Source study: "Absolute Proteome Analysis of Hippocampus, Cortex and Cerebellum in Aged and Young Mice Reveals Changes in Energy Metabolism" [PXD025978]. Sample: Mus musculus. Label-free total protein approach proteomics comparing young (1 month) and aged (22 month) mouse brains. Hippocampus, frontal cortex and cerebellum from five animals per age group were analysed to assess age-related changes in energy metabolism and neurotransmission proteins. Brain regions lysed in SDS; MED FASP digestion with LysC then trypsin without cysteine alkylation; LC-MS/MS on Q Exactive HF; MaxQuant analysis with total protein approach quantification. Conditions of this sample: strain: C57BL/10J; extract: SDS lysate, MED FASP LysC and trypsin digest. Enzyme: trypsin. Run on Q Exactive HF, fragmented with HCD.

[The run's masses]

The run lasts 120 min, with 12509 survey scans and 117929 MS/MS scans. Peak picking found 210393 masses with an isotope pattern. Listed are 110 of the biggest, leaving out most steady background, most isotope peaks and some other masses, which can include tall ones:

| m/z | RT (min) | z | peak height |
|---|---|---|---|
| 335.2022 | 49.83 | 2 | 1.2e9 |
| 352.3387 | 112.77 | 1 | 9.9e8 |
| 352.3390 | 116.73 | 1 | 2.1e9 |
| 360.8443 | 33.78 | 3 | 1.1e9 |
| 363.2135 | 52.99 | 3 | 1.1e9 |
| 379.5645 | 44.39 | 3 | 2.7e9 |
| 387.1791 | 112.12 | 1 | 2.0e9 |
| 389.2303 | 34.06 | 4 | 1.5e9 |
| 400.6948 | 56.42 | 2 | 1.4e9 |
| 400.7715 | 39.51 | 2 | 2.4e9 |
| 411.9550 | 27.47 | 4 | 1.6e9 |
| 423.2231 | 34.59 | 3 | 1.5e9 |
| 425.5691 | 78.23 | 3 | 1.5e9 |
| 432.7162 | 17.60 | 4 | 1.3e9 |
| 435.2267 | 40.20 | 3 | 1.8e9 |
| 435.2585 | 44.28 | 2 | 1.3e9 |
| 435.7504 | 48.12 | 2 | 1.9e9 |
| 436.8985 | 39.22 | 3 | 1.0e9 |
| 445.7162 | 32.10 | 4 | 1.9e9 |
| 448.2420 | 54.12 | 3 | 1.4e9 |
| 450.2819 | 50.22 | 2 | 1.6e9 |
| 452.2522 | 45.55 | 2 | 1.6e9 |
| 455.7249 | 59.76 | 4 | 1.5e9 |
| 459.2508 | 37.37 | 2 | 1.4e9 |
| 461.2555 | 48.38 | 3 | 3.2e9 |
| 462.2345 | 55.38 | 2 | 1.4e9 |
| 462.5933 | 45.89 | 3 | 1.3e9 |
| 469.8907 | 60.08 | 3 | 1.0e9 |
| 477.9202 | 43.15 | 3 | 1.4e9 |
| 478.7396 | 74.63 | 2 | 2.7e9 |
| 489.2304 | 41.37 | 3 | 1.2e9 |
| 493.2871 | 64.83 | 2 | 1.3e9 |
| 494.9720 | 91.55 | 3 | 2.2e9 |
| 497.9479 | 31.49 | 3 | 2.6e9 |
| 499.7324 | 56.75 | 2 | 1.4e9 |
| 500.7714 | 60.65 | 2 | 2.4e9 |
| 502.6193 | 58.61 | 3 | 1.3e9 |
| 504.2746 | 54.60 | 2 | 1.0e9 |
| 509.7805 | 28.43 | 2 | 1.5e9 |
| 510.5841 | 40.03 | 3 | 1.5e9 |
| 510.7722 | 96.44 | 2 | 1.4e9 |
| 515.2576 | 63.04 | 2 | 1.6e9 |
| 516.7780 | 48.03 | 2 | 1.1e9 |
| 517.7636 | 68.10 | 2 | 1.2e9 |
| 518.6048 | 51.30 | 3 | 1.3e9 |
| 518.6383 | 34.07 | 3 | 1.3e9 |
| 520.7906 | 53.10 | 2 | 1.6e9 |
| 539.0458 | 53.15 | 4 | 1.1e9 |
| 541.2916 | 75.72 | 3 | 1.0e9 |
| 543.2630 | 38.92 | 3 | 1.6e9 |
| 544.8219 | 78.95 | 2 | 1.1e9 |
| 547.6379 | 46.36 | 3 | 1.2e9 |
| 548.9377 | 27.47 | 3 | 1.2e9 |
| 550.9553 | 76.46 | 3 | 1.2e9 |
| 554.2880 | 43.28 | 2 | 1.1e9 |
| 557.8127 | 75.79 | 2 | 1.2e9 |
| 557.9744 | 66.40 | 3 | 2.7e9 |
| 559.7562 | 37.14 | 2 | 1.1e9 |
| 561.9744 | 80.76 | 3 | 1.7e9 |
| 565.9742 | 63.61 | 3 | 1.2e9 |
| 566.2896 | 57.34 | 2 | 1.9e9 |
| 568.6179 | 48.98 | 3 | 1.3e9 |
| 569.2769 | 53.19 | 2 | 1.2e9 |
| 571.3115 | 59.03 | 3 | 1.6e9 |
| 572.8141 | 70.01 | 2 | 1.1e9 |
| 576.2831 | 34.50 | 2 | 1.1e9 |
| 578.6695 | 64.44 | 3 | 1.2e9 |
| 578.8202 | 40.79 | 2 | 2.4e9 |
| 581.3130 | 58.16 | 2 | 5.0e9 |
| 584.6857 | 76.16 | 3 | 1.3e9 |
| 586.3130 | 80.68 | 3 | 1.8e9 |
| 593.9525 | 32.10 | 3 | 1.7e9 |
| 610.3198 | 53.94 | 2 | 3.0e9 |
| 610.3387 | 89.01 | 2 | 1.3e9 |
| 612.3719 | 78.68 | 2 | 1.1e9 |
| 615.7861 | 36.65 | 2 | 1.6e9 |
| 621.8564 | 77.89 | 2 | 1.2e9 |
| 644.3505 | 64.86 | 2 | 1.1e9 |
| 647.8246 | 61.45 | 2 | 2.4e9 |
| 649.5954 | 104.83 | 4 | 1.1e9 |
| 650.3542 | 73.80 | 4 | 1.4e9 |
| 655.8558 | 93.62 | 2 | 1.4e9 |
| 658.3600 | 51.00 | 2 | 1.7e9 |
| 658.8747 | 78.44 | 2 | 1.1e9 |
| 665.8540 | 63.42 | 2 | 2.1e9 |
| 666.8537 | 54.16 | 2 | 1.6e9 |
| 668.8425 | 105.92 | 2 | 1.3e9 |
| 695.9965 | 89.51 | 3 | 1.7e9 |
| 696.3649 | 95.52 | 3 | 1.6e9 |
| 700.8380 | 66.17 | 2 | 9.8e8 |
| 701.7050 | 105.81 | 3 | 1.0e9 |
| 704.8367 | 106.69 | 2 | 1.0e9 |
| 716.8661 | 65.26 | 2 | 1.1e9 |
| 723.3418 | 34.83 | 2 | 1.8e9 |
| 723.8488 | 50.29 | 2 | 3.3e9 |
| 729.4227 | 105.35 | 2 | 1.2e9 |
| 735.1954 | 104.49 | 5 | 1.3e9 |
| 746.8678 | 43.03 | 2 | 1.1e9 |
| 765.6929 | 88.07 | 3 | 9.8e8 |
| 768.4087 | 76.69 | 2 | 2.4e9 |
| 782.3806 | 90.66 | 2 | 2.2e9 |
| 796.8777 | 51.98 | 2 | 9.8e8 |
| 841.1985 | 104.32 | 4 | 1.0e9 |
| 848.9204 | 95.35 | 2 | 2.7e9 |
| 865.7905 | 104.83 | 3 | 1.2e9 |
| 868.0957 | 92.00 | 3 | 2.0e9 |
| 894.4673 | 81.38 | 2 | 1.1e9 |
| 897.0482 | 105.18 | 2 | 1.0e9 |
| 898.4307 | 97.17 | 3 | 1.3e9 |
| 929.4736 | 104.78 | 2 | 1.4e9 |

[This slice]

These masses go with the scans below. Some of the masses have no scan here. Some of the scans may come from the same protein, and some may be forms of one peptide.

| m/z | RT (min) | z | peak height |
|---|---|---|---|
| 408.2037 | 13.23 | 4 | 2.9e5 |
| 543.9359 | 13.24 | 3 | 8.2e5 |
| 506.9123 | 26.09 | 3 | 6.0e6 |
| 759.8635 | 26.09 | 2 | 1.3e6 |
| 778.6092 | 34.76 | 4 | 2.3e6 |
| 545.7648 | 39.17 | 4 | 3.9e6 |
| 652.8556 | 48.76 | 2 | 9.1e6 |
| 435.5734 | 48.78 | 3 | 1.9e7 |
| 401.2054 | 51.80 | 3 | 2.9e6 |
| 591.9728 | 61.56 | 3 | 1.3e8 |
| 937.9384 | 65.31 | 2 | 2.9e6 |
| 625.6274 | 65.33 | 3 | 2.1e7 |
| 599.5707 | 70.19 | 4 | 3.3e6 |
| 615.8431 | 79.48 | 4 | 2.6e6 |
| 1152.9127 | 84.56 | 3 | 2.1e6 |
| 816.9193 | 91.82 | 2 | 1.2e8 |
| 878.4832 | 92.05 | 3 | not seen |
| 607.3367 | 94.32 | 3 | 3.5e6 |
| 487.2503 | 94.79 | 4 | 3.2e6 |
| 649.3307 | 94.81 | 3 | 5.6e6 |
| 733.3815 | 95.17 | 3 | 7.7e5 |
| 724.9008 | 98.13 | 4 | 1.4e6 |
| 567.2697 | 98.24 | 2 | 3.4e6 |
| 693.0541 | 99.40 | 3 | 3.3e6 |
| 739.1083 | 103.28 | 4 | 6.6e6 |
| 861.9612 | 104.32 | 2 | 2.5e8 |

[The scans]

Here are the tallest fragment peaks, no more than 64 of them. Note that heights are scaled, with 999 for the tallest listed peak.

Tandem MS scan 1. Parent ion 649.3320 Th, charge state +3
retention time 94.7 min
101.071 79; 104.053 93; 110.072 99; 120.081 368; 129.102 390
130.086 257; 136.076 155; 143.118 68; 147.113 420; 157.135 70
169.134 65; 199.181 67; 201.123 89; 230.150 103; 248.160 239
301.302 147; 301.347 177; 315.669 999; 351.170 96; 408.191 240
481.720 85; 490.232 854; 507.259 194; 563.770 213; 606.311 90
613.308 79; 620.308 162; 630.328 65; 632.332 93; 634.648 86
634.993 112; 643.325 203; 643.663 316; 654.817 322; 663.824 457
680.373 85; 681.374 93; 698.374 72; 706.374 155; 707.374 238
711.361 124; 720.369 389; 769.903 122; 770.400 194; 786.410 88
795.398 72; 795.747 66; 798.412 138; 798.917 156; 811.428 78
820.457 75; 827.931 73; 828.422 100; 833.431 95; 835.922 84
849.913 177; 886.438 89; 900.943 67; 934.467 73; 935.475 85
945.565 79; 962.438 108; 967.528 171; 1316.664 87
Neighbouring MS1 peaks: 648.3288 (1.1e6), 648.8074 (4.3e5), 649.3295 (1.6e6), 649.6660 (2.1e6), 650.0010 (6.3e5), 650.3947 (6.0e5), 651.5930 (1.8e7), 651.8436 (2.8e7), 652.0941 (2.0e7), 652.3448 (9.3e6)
Call: RRTTDFSDFLSIVGCTK
How sure: confident
Assignments:
y1	147.113
y2	248.160
y3	351.170
y4	408.191
y5	507.259
y7	707.374
y8	820.457
y9	967.528
y12	1316.664
b5	630.328
b5++	315.669
b8++	490.232
b9++	563.770
b10++	620.308
b11++	663.824
b12++	720.369
b13++	769.903
b14++	798.412
b15++	849.913
y1-H2O	129.102
y1-NH3	130.086
y2-H2O	230.150
y16-H2O++	886.438
b5-NH3	613.308
b8-NH3	962.438
b8-NH3++	481.720
b11-H2O++	654.817
b12-H2O++	711.361
precursor-H2O+++	643.325
internal-LS	201.123
immonium F	120.081
precursor-H2O+++ isotope	643.663
b13++ isotope	770.400
b14++ isotope	798.917

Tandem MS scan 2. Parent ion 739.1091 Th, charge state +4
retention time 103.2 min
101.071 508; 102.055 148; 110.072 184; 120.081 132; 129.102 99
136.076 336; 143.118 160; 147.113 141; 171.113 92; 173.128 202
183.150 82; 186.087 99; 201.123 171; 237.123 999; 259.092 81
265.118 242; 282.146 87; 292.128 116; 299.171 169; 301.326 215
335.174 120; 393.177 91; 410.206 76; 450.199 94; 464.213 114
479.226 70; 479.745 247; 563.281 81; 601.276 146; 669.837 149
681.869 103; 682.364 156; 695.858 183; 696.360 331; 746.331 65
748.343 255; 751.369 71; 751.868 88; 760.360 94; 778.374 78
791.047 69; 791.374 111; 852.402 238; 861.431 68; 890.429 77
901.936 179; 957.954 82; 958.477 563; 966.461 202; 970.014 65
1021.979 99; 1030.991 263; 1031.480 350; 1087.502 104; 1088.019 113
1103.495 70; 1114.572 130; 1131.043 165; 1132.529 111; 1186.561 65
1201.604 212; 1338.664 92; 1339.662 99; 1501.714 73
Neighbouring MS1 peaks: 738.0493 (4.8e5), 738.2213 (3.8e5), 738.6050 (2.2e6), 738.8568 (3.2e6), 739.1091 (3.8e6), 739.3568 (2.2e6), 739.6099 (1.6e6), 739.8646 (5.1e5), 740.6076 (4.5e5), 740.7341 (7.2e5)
Call: TYQGLQSLEEVCVYHSGVPIFHEGMK selected as M+2
How sure: confident
Assignments:
y1	147.113
y3	335.174
y4	464.213
y5	601.276
y6	748.343
y7	861.431
y8	958.477
y8++	479.745
y10	1114.572
y11	1201.604
y12	1338.664
y12++	669.837
y13	1501.714
y13++	751.369
y15++	852.402
y16++	901.936
y17++	966.461
y18++	1030.991
y20++	1131.043
b2	265.118
b3	393.177
b4	450.199
b5	563.281
b7	778.374
y1-H2O	129.102
y17-NH3++	957.954
y18-H2O++	1021.979
y21-NH3++	1186.561
b7-H2O	760.360
b10-NH3	1132.529
a2	237.123
internal-GL-CO	143.118
internal-GL	171.113
internal-SL-CO	173.128
internal-QG	186.087
internal-SL	201.123
internal-EE	259.092
internal-YQ	292.128
internal-QGL	299.171
immonium Q	101.071
immonium E	102.055
immonium H	110.072
immonium F	120.081
immonium Y	136.076
y13++ isotope	751.868
y12 isotope	1339.662

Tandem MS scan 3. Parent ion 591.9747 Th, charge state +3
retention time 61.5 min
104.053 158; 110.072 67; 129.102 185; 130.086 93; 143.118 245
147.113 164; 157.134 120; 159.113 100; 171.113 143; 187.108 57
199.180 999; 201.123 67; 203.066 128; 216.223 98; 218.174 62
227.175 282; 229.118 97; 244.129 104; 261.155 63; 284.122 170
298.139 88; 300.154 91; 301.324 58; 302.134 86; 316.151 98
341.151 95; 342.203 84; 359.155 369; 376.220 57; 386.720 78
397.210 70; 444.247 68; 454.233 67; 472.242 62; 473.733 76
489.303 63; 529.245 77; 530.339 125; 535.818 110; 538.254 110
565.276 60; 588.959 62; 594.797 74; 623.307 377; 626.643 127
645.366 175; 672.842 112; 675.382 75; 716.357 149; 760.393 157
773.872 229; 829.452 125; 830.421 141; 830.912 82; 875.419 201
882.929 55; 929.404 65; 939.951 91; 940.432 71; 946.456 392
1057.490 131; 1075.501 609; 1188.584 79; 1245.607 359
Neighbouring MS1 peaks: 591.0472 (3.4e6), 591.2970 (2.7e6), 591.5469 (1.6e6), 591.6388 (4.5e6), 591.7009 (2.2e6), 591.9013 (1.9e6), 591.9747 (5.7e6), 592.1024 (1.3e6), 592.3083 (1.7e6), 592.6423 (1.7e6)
Call: LNAFKADTPSLGEGPEK
How sure: unlikely
Assignments:
y1	147.113
y3++	187.108
y11++	565.276
y16++	830.912
b6	645.366
b7	760.393
b13++	672.842
y1-H2O	129.102
y1-NH3	130.086

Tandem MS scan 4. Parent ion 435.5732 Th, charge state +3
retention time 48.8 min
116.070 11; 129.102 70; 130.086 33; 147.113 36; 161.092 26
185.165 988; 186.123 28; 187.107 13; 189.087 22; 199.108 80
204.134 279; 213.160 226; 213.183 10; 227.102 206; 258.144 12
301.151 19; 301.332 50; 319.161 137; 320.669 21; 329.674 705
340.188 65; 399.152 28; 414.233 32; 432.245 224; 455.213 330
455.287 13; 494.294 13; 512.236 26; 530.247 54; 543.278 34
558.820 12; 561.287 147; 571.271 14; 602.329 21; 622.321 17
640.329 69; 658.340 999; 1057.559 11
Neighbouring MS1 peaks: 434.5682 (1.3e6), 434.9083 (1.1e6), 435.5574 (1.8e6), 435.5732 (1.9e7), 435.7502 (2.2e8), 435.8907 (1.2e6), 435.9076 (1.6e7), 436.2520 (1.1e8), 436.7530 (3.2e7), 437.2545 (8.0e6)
Call: TSEDTIRLIEK
How sure: probable
Assignments:
y1	147.113
y8++	494.294
y9++	558.820
y10++	602.329
b2	189.087
y1-H2O	129.102
y1-NH3	130.086
y2-H2O	258.144
a2	161.092

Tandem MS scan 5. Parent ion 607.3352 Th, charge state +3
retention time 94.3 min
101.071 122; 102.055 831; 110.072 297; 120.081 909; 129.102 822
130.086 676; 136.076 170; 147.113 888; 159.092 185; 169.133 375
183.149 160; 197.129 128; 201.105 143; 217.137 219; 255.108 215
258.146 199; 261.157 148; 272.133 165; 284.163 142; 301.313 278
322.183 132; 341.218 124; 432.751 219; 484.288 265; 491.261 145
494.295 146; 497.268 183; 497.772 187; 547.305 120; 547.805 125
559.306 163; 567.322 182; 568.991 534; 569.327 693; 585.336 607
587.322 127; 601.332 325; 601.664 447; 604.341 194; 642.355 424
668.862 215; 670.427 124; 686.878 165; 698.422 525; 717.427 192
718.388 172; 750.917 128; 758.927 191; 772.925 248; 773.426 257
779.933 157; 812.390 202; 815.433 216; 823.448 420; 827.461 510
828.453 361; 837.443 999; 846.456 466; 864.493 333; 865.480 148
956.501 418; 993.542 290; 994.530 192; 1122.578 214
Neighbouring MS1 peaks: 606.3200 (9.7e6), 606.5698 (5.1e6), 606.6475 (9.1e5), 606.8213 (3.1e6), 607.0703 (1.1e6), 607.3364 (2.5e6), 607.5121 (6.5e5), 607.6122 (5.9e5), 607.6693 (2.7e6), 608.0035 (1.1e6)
Call: DRLVTLEEFLRATEK
How sure: confident
Assignments:
y1	147.113
y5	604.341
y6	717.427
y7	864.493
y7++	432.751
y8	993.542
y8++	497.268
y9	1122.578
y11++	668.862
y12++	718.388
y14+++	568.991
b2	272.133
b4	484.288
b5	585.336
b6	698.422
b7	827.461
b8	956.501
b11++	686.878
b13++	772.925
b14++	837.443
y1-H2O	129.102
y1-NH3	130.086
y2-H2O	258.146
y5-NH3	587.322
b2-NH3	255.108
b5-H2O	567.322
b5-H2O++	284.163
b14-H2O++	828.453
a6	670.427
precursor-H2O+++	601.332
precursor-NH3+++	601.664
immonium E	102.055
immonium F	120.081
y8++ isotope	497.772
y14+++ isotope	569.327
b13++ isotope	773.426

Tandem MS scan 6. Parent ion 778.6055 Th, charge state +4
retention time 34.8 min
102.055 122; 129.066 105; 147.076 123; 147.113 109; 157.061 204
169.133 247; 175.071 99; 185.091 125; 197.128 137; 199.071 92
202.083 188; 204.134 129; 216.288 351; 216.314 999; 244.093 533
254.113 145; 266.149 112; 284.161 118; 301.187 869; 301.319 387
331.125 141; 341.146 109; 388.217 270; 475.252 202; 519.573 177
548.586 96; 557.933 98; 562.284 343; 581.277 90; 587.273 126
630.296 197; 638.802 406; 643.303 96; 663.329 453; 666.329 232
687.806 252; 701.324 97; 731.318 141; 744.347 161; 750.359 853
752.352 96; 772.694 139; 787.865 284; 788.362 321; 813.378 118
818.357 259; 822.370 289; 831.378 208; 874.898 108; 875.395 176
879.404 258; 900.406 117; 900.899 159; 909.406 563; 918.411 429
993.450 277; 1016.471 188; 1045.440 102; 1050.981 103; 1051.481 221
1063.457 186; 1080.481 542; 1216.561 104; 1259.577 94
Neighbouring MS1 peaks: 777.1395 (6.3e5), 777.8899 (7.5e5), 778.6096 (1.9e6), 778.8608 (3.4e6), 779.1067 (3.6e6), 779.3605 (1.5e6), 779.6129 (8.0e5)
Call: SSSPSSPAAVNHHSSSDISPVSNESTSSSPGK
How sure: confident
Assignments:
y1	147.113
y2	204.134
y3	301.187
y4	388.217
y5	475.252
y6	562.284
y7	663.329
y8	750.359
y9	879.404
y10	993.450
y11	1080.481
y13++	638.802
b2	175.071
b13	1259.577
b13++	630.296
b17++	818.357
b18++	874.898
b19++	918.411
b21++	1016.471
y3-NH3	284.161
y11-NH3	1063.457
y12-H2O++	581.277
y16-NH3++	787.865
y17-NH3++	831.378
b2-H2O	157.061
b3-H2O	244.093
b4-H2O	341.146
b19-H2O++	909.406
b22-H2O++	1050.981
b22-NH3++	1051.481
a2	147.076
internal-PV-CO	169.133
internal-SP	185.091
internal-PV	197.128
internal-SN	202.083
internal-SNE	331.125
immonium E	102.055
y16-NH3++ isotope	788.362
b18++ isotope	875.395

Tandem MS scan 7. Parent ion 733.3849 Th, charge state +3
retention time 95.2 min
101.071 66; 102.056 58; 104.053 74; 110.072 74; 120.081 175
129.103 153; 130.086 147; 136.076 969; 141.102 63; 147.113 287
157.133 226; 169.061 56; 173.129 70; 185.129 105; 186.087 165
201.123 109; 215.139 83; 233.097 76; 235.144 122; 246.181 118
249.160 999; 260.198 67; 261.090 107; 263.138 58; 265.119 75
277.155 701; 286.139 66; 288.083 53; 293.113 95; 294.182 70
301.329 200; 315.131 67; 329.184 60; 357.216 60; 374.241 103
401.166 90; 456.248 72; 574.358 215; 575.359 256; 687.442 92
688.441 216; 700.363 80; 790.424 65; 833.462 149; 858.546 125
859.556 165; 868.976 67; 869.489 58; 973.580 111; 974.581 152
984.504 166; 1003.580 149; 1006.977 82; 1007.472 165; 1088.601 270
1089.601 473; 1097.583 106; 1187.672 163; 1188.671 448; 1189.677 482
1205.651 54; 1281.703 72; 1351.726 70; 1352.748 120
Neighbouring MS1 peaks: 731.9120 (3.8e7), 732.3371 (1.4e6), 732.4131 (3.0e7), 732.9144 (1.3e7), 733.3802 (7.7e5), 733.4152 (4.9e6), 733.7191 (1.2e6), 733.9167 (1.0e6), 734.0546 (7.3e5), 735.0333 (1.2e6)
Call: GQEFAPTSVAIIGHSMGGLVAR
How sure: probable
Assignments:
y8	790.424
y10	984.504
y11	1097.583
y13	1281.703
y17++	833.462
y18++	868.976
b2	186.087
b3	315.131
b2-NH3	169.061
immonium Q	101.071
immonium E	102.056
immonium M	104.053
immonium H	110.072
immonium F	120.081

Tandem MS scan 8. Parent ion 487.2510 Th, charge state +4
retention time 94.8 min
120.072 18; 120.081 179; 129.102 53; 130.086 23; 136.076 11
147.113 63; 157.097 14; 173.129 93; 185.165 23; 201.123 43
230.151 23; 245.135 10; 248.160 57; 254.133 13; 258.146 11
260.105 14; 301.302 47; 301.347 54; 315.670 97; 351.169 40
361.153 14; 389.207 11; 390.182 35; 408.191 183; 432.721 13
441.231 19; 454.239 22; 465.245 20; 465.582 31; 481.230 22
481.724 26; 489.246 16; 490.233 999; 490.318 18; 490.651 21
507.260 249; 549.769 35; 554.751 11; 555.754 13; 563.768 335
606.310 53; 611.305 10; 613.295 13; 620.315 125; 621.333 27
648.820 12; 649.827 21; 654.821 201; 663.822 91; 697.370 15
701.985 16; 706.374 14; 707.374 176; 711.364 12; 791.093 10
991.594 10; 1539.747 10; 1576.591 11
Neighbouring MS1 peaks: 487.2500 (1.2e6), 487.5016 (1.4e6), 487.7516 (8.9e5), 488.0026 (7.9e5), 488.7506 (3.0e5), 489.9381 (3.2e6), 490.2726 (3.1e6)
Same neutral mass as scan 1, at another charge and at about the same time. The peaks in common include that scan's b10++, b11++, y1, y2, y3, y4, y5 and y7.
Call: RRTTDFSDFLSIVGCTK
How sure: confident
Assignments:
y1	147.113
y2	248.160
y3	351.169
y4	408.191
y5	507.260
y5++	254.133
y7	707.374
b5++	315.670
b6++	389.207
b7++	432.721
b8++	490.233
b9++	563.768
b10++	620.315
b11++	663.822
y1-H2O	129.102
y1-NH3	130.086
y2-H2O	230.151
y4-H2O	390.182
y5-H2O	489.246
y12-H2O++	649.827
b8-H2O++	481.230
b8-NH3++	481.724
b10-H2O++	611.305
b11-H2O++	654.821
b12-H2O++	711.364
internal-VG	157.097
internal-LS-CO	173.129
internal-LS	201.123
internal-VGC	260.105
internal-VGCT	361.153
immonium F	120.081

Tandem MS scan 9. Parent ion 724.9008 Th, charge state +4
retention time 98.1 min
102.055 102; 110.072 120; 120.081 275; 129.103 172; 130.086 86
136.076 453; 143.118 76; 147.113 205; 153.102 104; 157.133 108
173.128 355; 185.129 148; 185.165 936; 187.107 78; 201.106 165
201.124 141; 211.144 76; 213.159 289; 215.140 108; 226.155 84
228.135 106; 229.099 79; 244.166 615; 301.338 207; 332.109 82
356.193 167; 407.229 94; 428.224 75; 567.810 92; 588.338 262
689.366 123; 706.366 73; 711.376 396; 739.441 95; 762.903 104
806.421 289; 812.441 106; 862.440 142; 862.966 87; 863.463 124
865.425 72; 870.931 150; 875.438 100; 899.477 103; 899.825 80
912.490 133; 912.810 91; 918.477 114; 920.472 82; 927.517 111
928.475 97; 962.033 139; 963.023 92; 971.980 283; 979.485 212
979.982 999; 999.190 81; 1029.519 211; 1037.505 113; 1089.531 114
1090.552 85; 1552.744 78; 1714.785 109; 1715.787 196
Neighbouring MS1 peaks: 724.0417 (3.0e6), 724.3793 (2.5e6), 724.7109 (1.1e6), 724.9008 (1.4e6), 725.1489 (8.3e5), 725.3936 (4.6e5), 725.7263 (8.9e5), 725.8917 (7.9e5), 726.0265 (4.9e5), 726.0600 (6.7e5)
Call: SLTLRLQDYPSLSHIVVYVPSVHGSK selected as M+1
How sure: probable
Assignments:
y1	147.113
y4	428.224
y7	711.376
y7++	356.193
b2	201.124
b8	927.517
b14++	806.421
b15++	862.966
b16++	912.490
b17++	962.033
y1-H2O	129.103
y1-NH3	130.086
a2	173.128
immonium H	110.072
immonium Y	136.076
b15++ isotope	863.463

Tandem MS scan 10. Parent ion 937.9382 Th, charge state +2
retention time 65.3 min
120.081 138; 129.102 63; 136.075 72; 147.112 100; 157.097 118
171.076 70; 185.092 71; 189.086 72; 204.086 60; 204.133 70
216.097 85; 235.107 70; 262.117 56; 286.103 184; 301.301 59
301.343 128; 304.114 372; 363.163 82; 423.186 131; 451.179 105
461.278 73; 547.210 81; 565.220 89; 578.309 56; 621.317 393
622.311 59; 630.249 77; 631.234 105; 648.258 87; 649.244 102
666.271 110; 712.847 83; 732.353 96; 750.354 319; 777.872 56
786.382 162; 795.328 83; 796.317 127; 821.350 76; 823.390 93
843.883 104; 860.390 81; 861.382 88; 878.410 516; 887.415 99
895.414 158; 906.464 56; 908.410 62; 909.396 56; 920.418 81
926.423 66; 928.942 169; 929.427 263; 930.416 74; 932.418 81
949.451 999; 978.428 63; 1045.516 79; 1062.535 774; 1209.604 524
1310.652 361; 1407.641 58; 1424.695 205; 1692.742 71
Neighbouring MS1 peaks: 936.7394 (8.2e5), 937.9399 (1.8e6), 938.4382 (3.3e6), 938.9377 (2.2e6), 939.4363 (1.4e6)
Call: TSDFNTFLAQEGCTRGK
How sure: confident
Assignments:
y1	147.112
y2	204.133
y4	461.278
y6	621.317
y7	750.354
y8	878.410
y9	949.451
y10	1062.535
y11	1209.604
y12	1310.652
y13	1424.695
y13++	712.847
y14++	786.382
y15++	843.883
y16++	887.415
b2	189.086
b3	304.114
b4	451.179
b5	565.220
b6	666.271
b8	926.423
y1-H2O	129.102
y7-H2O	732.353
y8-H2O	860.390
y8-NH3	861.382
y9-NH3	932.418
y10-NH3	1045.516
y14-NH3++	777.872
b2-H2O	171.076
b3-H2O	286.103
b5-H2O	547.210
b6-H2O	648.258
b6-NH3	649.244
b7-H2O	795.328
b7-NH3	796.317
b8-H2O	908.410
b8-NH3	909.396
a4	423.186
precursor-H2O++	928.942
precursor-NH3++	929.427
internal-NT	216.097
internal-FN	262.117
internal-FNT	363.163
immonium F	120.081

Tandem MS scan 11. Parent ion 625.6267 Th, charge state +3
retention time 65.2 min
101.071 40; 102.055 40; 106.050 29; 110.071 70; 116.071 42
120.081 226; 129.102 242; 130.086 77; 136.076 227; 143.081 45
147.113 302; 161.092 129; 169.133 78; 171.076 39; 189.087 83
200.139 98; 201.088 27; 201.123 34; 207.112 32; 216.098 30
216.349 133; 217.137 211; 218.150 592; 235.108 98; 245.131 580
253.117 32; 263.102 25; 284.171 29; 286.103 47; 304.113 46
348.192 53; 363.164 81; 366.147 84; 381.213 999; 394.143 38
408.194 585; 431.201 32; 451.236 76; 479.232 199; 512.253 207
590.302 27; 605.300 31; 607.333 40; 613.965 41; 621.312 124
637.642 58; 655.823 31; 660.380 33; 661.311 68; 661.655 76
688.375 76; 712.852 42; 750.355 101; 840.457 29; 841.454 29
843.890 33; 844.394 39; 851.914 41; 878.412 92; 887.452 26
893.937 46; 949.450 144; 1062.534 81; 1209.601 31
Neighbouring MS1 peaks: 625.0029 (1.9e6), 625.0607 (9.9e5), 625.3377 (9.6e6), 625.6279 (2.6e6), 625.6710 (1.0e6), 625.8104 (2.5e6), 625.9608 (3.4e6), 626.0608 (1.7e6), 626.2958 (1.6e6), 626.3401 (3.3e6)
The same neutral mass as scan 10, in a different charge state and at about the same time. Recurring here: scan 10's y6, y7, y8, y9, y10, y11, y13++ and y15++.
Call: TSDFNTFLAQEGCTRGK
How sure: confident
Assignments:
y1	147.113
y6	621.312
y7	750.355
y8	878.412
y9	949.450
y10	1062.534
y11	1209.601
y11++	605.300
y12++	655.823
y13++	712.852
y15++	843.890
b2	189.087
b3	304.113
y1-H2O	129.102
y1-NH3	130.086
y8-NH3++	431.201
b2-H2O	171.076
b3-H2O	286.103
a2	161.092
internal-FNT	363.164
immonium Q	101.071
immonium E	102.055
immonium F	120.081
y15++ isotope	844.394

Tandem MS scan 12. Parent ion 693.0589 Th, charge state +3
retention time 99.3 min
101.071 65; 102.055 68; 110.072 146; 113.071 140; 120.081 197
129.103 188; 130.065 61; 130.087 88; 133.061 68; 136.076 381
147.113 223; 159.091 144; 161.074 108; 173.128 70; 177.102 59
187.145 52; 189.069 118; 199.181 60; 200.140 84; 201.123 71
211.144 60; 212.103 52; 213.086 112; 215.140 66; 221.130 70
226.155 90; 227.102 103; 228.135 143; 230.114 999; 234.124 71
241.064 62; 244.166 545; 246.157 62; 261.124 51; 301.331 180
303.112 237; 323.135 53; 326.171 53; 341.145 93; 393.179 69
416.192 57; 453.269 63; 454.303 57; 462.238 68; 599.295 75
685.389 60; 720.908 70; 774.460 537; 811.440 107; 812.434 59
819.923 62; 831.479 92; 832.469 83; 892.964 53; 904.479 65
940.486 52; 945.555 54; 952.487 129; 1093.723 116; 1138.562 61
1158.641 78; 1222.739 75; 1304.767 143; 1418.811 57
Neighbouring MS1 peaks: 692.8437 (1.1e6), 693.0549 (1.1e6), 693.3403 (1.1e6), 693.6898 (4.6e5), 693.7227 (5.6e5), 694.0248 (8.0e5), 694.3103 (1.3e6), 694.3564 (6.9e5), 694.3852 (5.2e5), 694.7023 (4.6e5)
Call: GMNLNPEVEGTLIRVPIPK
How sure: probable
Assignments:
y1	147.113
y2	244.166
y4	454.303
y10	1093.723
y11	1222.739
y14++	774.460
y15++	831.479
b2	189.069
b3	303.112
b4	416.192
b15++	812.434
y1-H2O	129.103
y1-NH3	130.087
y2-H2O	226.155
a2	161.074
internal-NPE-H2O	323.135
internal-PEV	326.171
internal-NPE	341.145
immonium E	102.055

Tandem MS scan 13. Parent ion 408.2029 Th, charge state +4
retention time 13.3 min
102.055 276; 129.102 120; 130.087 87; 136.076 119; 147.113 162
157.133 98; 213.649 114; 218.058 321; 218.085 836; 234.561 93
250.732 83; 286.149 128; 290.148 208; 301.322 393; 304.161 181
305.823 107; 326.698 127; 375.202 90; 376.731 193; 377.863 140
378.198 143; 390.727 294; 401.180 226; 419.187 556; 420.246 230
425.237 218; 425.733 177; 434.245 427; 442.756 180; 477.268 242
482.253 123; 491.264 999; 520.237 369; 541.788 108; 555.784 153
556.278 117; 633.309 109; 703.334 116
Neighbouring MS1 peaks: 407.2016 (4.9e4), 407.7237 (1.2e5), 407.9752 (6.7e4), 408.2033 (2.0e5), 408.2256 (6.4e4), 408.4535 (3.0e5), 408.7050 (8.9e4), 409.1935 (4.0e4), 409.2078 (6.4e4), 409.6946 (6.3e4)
Call: LRRPEGASNETERD
How sure: confident
Assignments:
y2	290.148
y3	419.187
y4	520.237
b3++	213.649
b5++	326.698
b7++	390.727
b8++	434.245
b9++	491.264
b10++	555.784
y3-H2O	401.180
b8-H2O++	425.237
b8-NH3++	425.733
b9-H2O++	482.253
internal-ER	286.149
immonium E	102.055

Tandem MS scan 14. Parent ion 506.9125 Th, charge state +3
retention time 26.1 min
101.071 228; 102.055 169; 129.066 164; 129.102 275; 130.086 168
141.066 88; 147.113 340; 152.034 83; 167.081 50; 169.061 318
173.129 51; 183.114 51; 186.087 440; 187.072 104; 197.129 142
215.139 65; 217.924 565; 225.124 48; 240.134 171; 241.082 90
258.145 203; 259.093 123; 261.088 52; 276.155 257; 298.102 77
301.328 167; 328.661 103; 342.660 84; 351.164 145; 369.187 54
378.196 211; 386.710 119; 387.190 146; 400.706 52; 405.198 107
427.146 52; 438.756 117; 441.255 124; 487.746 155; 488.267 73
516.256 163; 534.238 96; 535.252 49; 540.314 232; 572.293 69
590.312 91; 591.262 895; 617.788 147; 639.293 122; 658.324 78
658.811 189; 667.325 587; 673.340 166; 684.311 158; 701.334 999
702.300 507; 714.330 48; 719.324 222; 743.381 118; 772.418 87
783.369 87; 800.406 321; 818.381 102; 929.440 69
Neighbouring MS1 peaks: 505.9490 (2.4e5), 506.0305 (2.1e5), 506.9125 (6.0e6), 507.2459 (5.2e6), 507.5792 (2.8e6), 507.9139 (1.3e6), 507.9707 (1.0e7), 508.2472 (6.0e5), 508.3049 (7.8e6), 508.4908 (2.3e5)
Call: GQVRMEVQGEEEK
How sure: confident
Assignments:
y1	147.113
y2	276.155
y3	405.198
y4	534.238
y5	591.262
y6	719.324
y7	818.381
y10++	617.788
y11++	667.325
b2	186.087
b4	441.255
b5	572.293
b6	701.334
b7	800.406
b7++	400.706
y1-H2O	129.102
y1-NH3	130.086
y2-H2O	258.145
y3-H2O	387.190
y6-NH3	702.300
y6-H2O++	351.164
y11-H2O++	658.324
y11-NH3++	658.811
b2-NH3	169.061
b6-NH3	684.311
b6-NH3++	342.660
b7-NH3	783.369
a6	673.340
internal-GE	187.072
internal-EE-H2O	241.082
internal-EE	259.093
internal-ME	261.088
internal-VRME	516.256
immonium Q	101.071
immonium E	102.055

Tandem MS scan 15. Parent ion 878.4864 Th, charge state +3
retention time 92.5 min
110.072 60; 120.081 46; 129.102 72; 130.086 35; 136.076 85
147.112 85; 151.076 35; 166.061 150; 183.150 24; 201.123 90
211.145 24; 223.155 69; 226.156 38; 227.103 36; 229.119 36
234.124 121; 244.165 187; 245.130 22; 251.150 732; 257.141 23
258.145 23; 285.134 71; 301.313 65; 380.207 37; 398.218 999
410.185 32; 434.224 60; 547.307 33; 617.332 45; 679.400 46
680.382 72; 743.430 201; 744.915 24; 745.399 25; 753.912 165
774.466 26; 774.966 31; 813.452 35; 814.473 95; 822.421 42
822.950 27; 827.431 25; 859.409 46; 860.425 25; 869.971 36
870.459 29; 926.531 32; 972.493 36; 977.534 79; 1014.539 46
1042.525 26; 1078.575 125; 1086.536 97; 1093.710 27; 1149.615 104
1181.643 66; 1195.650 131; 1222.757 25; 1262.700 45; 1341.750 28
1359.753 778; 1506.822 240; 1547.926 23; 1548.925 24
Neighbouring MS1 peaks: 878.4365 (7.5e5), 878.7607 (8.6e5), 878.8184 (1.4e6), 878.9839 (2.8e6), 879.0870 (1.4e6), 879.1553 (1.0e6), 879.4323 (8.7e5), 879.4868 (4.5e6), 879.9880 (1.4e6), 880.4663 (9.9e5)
Compared with scan 12, this peptide measures about 556.28 Da heavier. Shared peaks include that scan's y1, y2, y10, y11 and y14++. Moved by the same mass: scan 12's b3 to 859.409 (b8 here), b4 to 972.493 (b9 here).
Call: AIRESGMNLNPEVEGTLIRVPIPK
How sure: probable
Assignments:
y1	147.112
y2	244.165
y10	1093.710
y11	1222.757
y14	1547.926
y14++	774.466
b8	859.409
b9	972.493
b10	1086.536
b22++	1195.650
y1-H2O	129.102
y1-NH3	130.086
y2-H2O	226.156
y14++ isotope	774.966
y14 isotope	1548.925
Looks chimeric with: IHFPLATYAPVISAEK/2 at m/z 878.98, with b2 251.150, b3 398.218, y4 434.224, y5 547.307, y7 743.430, y8 814.473, y9 977.534, b9 1014.539, y10 1078.575, y11 1149.615, y12 1262.700, y13 1359.753, y14 1506.822

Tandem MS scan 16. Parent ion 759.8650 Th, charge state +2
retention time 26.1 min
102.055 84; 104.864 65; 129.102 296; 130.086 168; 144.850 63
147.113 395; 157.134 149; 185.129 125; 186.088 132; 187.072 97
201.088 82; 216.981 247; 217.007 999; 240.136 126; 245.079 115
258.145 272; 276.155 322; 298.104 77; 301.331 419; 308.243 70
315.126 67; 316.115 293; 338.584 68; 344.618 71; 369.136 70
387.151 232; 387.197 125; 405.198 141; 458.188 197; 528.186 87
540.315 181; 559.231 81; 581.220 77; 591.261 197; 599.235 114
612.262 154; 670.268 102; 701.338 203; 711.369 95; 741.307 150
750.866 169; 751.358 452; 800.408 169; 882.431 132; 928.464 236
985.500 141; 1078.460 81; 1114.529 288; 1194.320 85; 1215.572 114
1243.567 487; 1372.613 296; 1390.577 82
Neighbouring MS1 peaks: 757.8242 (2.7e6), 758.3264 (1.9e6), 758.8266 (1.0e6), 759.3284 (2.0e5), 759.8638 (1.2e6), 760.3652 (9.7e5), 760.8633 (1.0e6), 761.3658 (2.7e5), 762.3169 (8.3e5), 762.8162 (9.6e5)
Same neutral mass as scan 14, in a different charge state and at about the same time. Shared peaks include that scan's b2, b6, b7, y1, y2, y3 and y5.
Call: GQVRMEVQGEEEK
How sure: confident
Assignments:
y1	147.113
y2	276.155
y3	405.198
y5	591.261
y9	1078.460
b2	186.088
b6	701.338
b7	800.408
b8	928.464
b10	1114.529
b11	1243.567
b12	1372.613
y1-H2O	129.102
y1-NH3	130.086
y2-H2O	258.145
a11	1215.572
precursor-H2O++	750.866
precursor-NH3++	751.358
internal-GE	187.072
internal-GEE-H2O	298.104
internal-GEE	316.115
immonium E	102.055

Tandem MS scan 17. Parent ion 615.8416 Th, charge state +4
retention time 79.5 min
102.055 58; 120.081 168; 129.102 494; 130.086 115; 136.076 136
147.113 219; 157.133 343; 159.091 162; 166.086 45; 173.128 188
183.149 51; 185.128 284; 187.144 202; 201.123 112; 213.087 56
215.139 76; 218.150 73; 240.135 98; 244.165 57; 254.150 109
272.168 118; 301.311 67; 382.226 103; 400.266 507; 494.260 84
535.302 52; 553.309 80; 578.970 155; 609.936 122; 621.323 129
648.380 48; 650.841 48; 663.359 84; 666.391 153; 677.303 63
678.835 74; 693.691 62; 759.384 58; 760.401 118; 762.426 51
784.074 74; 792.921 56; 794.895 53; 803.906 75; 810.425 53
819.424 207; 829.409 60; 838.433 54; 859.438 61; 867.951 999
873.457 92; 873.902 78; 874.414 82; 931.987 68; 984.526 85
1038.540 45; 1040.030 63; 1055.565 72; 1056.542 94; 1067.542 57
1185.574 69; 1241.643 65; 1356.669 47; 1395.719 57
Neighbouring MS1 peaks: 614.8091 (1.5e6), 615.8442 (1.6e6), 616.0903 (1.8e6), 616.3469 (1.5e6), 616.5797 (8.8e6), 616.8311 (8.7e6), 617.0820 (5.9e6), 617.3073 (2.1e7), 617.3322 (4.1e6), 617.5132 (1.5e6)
Call: no confident match

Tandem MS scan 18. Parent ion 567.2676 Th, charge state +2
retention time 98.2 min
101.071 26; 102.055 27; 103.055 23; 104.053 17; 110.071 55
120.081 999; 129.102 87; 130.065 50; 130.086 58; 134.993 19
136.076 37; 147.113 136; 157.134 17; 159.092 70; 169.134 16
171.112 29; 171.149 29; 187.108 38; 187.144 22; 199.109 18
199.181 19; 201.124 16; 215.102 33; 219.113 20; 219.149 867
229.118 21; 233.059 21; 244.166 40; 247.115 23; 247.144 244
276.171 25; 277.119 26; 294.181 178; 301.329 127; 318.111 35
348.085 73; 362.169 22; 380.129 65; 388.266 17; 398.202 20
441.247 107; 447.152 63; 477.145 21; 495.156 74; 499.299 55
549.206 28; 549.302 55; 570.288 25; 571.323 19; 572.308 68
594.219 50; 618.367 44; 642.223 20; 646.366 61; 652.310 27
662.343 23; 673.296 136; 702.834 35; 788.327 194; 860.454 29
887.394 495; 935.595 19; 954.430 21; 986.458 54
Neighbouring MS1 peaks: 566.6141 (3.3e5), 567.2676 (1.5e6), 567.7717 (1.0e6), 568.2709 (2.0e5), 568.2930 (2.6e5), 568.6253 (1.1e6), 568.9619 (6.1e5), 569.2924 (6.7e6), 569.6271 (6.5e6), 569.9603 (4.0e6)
Call: FVVDCEFFK
How sure: confident
Assignments:
y1	147.113
y2	294.181
y3	441.247
y4	570.288
y5	673.296
y6	788.327
y7	887.394
y8	986.458
b2	247.144
y1-H2O	129.102
y1-NH3	130.086
y2-H2O	276.171
a2	219.149
internal-VD-CO	187.108
internal-VD	215.102
internal-CE	233.059
internal-EF	277.119
internal-VDC	318.111
internal-DCE	348.085
internal-CEF	380.129
internal-VDCE	447.152
internal-DCEF	495.156
immonium E	102.055
immonium F	120.081

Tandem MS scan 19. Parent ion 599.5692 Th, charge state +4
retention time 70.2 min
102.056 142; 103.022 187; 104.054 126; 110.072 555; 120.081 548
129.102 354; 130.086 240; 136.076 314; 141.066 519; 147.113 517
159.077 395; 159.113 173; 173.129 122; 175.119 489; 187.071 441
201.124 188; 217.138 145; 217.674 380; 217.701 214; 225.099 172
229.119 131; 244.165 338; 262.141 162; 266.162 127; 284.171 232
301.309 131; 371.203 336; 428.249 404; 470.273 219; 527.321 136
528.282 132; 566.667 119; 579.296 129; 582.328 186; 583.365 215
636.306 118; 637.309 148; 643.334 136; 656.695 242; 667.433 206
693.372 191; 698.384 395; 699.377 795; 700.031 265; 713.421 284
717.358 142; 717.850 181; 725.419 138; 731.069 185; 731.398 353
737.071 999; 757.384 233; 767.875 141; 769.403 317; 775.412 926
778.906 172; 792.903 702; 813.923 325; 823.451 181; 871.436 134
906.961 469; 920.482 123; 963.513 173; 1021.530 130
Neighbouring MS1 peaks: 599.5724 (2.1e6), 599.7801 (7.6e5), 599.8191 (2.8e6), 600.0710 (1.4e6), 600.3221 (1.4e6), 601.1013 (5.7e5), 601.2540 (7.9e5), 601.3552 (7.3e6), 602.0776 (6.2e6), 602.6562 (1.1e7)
Call: ADIEEIRSGRLSQELDLVSHK
How sure: confident
Assignments:
y1	147.113
y2	284.171
y3	371.203
y4	470.273
y5	583.365
y6	698.384
y18+++	699.377
y19+++	737.071
y20+++	775.412
b2	187.071
b14++	792.903
b16++	906.961
b17++	963.513
y1-H2O	129.102
y1-NH3	130.086
y2-H2O	266.162
a2	159.077
internal-LS-CO	173.129
internal-LS	201.124
internal-SH	225.099
internal-DI	229.119
internal-EEIR	528.282
immonium E	102.056
immonium H	110.072

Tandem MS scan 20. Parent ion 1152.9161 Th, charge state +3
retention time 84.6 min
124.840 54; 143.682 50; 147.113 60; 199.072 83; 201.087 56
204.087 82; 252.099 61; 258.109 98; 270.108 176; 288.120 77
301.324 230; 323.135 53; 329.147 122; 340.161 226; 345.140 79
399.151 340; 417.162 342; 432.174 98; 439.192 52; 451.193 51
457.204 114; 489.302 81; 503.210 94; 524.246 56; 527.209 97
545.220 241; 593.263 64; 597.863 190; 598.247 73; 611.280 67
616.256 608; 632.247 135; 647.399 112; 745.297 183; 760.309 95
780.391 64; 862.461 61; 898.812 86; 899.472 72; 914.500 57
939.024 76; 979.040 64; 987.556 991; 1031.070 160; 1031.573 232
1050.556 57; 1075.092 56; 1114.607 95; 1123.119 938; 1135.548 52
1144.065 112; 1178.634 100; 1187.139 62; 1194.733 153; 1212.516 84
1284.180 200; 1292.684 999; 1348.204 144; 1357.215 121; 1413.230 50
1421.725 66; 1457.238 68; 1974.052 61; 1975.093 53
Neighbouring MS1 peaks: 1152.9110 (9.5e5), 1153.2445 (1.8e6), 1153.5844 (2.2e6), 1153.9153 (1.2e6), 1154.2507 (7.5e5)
Call: (ac)-ASSEQAEQPNQPSSPPGSENVVPREPLIATAVK
How sure: confident
Assignments:
y1	147.113
y5	489.302
y11	1194.733
y11++	597.863
y12++	647.399
y18++	939.024
y19++	987.556
y20++	1031.070
y22++	1123.119
y23++	1187.139
y25++	1292.684
b2	201.087
b3	288.120
b4	417.162
b5	545.220
b6	616.256
b7	745.297
b11	1212.516
y19-NH3++	979.040
y22-NH3++	1114.607
y23-NH3++	1178.634
y25-NH3++	1284.180
y26-NH3++	1348.204
b3-H2O	270.108
b4-H2O	399.151
b5-H2O	527.209
b6-H2O	598.247
internal-EQ	258.109
internal-EQA	329.147
internal-QPN	340.161
internal-SEQ	345.140
internal-SSEQ	432.174
internal-QAEQ	457.204
internal-PNQPS	524.246
internal-PNQPSS	611.280
y20++ isotope	1031.573

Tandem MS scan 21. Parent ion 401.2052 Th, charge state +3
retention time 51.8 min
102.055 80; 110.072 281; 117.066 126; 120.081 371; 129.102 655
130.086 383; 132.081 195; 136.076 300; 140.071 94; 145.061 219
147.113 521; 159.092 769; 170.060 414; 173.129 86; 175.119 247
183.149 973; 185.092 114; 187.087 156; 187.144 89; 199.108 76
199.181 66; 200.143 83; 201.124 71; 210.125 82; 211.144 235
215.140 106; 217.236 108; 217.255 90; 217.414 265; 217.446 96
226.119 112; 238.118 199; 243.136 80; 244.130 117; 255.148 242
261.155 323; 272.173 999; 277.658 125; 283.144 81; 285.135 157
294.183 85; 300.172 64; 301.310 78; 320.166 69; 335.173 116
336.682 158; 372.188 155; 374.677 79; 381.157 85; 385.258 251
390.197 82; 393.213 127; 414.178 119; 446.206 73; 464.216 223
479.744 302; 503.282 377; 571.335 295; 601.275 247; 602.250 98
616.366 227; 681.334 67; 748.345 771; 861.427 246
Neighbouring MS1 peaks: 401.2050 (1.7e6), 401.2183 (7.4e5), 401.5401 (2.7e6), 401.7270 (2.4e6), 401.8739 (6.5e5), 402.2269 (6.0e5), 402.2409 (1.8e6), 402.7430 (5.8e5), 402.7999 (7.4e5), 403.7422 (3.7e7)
Call: SGVPIFHEGMK
How sure: confident
Assignments:
y1	147.113
y3	335.173
y4	464.216
y5	601.275
y6	748.345
y6++	374.677
y7	861.427
y8++	479.744
y8+++	320.166
b2	145.061
b3	244.130
y1-H2O	129.102
y1-NH3	130.086
y4-H2O	446.206
b3-H2O	226.119
a2	117.066
internal-FHE	414.178
internal-PIFHEG	681.334
immonium E	102.055
immonium H	110.072
immonium F	120.081

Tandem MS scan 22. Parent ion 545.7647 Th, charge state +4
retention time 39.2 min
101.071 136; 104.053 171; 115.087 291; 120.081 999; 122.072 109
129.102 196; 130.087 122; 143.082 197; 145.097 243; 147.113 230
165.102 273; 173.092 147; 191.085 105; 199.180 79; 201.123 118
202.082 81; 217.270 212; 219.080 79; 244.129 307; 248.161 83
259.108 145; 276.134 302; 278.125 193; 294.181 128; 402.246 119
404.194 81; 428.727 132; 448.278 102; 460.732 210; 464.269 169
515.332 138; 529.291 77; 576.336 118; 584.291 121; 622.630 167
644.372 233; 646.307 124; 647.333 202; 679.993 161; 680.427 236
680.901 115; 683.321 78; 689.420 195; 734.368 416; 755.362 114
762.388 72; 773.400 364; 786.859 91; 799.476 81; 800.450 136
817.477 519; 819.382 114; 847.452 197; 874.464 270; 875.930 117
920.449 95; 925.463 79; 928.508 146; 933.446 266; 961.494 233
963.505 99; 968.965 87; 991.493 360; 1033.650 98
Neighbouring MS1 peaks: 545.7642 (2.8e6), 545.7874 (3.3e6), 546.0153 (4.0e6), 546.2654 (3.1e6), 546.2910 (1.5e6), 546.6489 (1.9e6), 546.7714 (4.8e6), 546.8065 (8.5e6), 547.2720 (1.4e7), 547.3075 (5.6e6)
Call: AATADLEQYDRTRHEEFK
How sure: probable
Assignments:
y1	147.113
y2	294.181
y12++	819.382
y13++	875.930
y13+++	584.291
y14++	933.446
y14+++	622.630
y15++	968.965
y15+++	646.307
y16+++	679.993
b2	143.082
b3	244.129
y1-H2O	129.102
y1-NH3	130.087
a2	115.087
immonium Q	101.071
immonium F	120.081

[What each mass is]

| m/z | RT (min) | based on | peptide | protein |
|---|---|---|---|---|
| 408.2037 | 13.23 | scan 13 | LRRPEGASNETERD | Pex14 |
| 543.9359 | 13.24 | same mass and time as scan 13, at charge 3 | LRRPEGASNETERD | Pex14 |
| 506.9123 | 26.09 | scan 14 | GQVRMEVQGEEEK | Pex14 |
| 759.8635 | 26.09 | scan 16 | GQVRMEVQGEEEK | Pex14 |
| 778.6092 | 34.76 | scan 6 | SSSPSSPAAVNHHSSSDISPVSNESTSSSPGK | Pex14 |
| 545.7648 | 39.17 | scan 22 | AATADLEQYDRTRHEEFK | Nucb2 |
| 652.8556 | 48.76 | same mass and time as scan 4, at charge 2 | TSEDTIRLIEK | Mrrf |
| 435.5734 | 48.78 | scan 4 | TSEDTIRLIEK | Mrrf |
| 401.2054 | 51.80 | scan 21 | SGVPIFHEGMK | Chordc1 |
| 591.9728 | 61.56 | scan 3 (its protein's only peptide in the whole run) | LNAFKADTPSLGEGPEK (only a guess) | Stxbp2, if the peptide is right (rests on one peptide) |
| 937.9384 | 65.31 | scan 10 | TSDFNTFLAQEGCTRGK | Chordc1 |
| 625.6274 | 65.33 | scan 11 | TSDFNTFLAQEGCTRGK | Chordc1 |
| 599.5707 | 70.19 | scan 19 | ADIEEIRSGRLSQELDLVSHK | Nucb2 |
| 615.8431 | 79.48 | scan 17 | unassigned | - |
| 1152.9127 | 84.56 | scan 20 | (ac)-ASSEQAEQPNQPSSPPGSENVVPREPLIATAVK | Pex14 |
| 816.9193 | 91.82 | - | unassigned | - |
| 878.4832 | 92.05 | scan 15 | AIRESGMNLNPEVEGTLIRVPIPK | Mrrf |
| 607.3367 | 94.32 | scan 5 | DRLVTLEEFLRATEK | Nucb2 |
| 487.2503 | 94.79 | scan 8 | RRTTDFSDFLSIVGCTK | Chordc1 |
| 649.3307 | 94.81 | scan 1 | RRTTDFSDFLSIVGCTK | Chordc1 |
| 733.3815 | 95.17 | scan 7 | GQEFAPTSVAIIGHSMGGLVAR | Pgap1 |
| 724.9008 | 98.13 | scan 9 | SLTLRLQDYPSLSHIVVYVPSVHGSK selected as M+1 | Pgap1 |
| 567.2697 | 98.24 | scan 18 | FVVDCEFFK | Pgap1 |
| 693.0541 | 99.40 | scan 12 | GMNLNPEVEGTLIRVPIPK | Mrrf |
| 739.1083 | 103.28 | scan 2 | TYQGLQSLEEVCVYHSGVPIFHEGMK selected as M+2 | Chordc1 |
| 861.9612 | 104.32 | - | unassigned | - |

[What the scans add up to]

- Scans 1, 2, 8, 10, 11 and 21: 4 peptides of Cysteine and histidine-rich domain-containing protein 1 (Chordc1, Q9D1P4). These scans cover residues 45-61, 165-190 and 199-215 of its 331 residues.
- Scans 4, 12 and 15: 3 peptides of Ribosome-recycling factor, mitochondrial (Mrrf, Q9D6S7). These scans cover residues 161-184 and 226-236 of its 262 residues.
- Scans 5, 19 and 22: 3 peptides of Nucleobindin-2 (Nucb2, P81117). These scans cover residues 78-98, 161-178 and 310-324 of its 420 residues.
- Scans 6, 13, 14, 16 and 20: 4 peptides of Peroxisomal membrane protein PEX14 (Pex14, Q9R0A0). These scans cover residues 2-34, 247-278, 307-319 and 363-376 of its 376 residues.
- Scans 7, 9 and 18: 3 peptides of GPI inositol-deacylase (Pgap1, Q3UUQ7). These scans cover residues 160-181 and 425-459 of its 922 residues.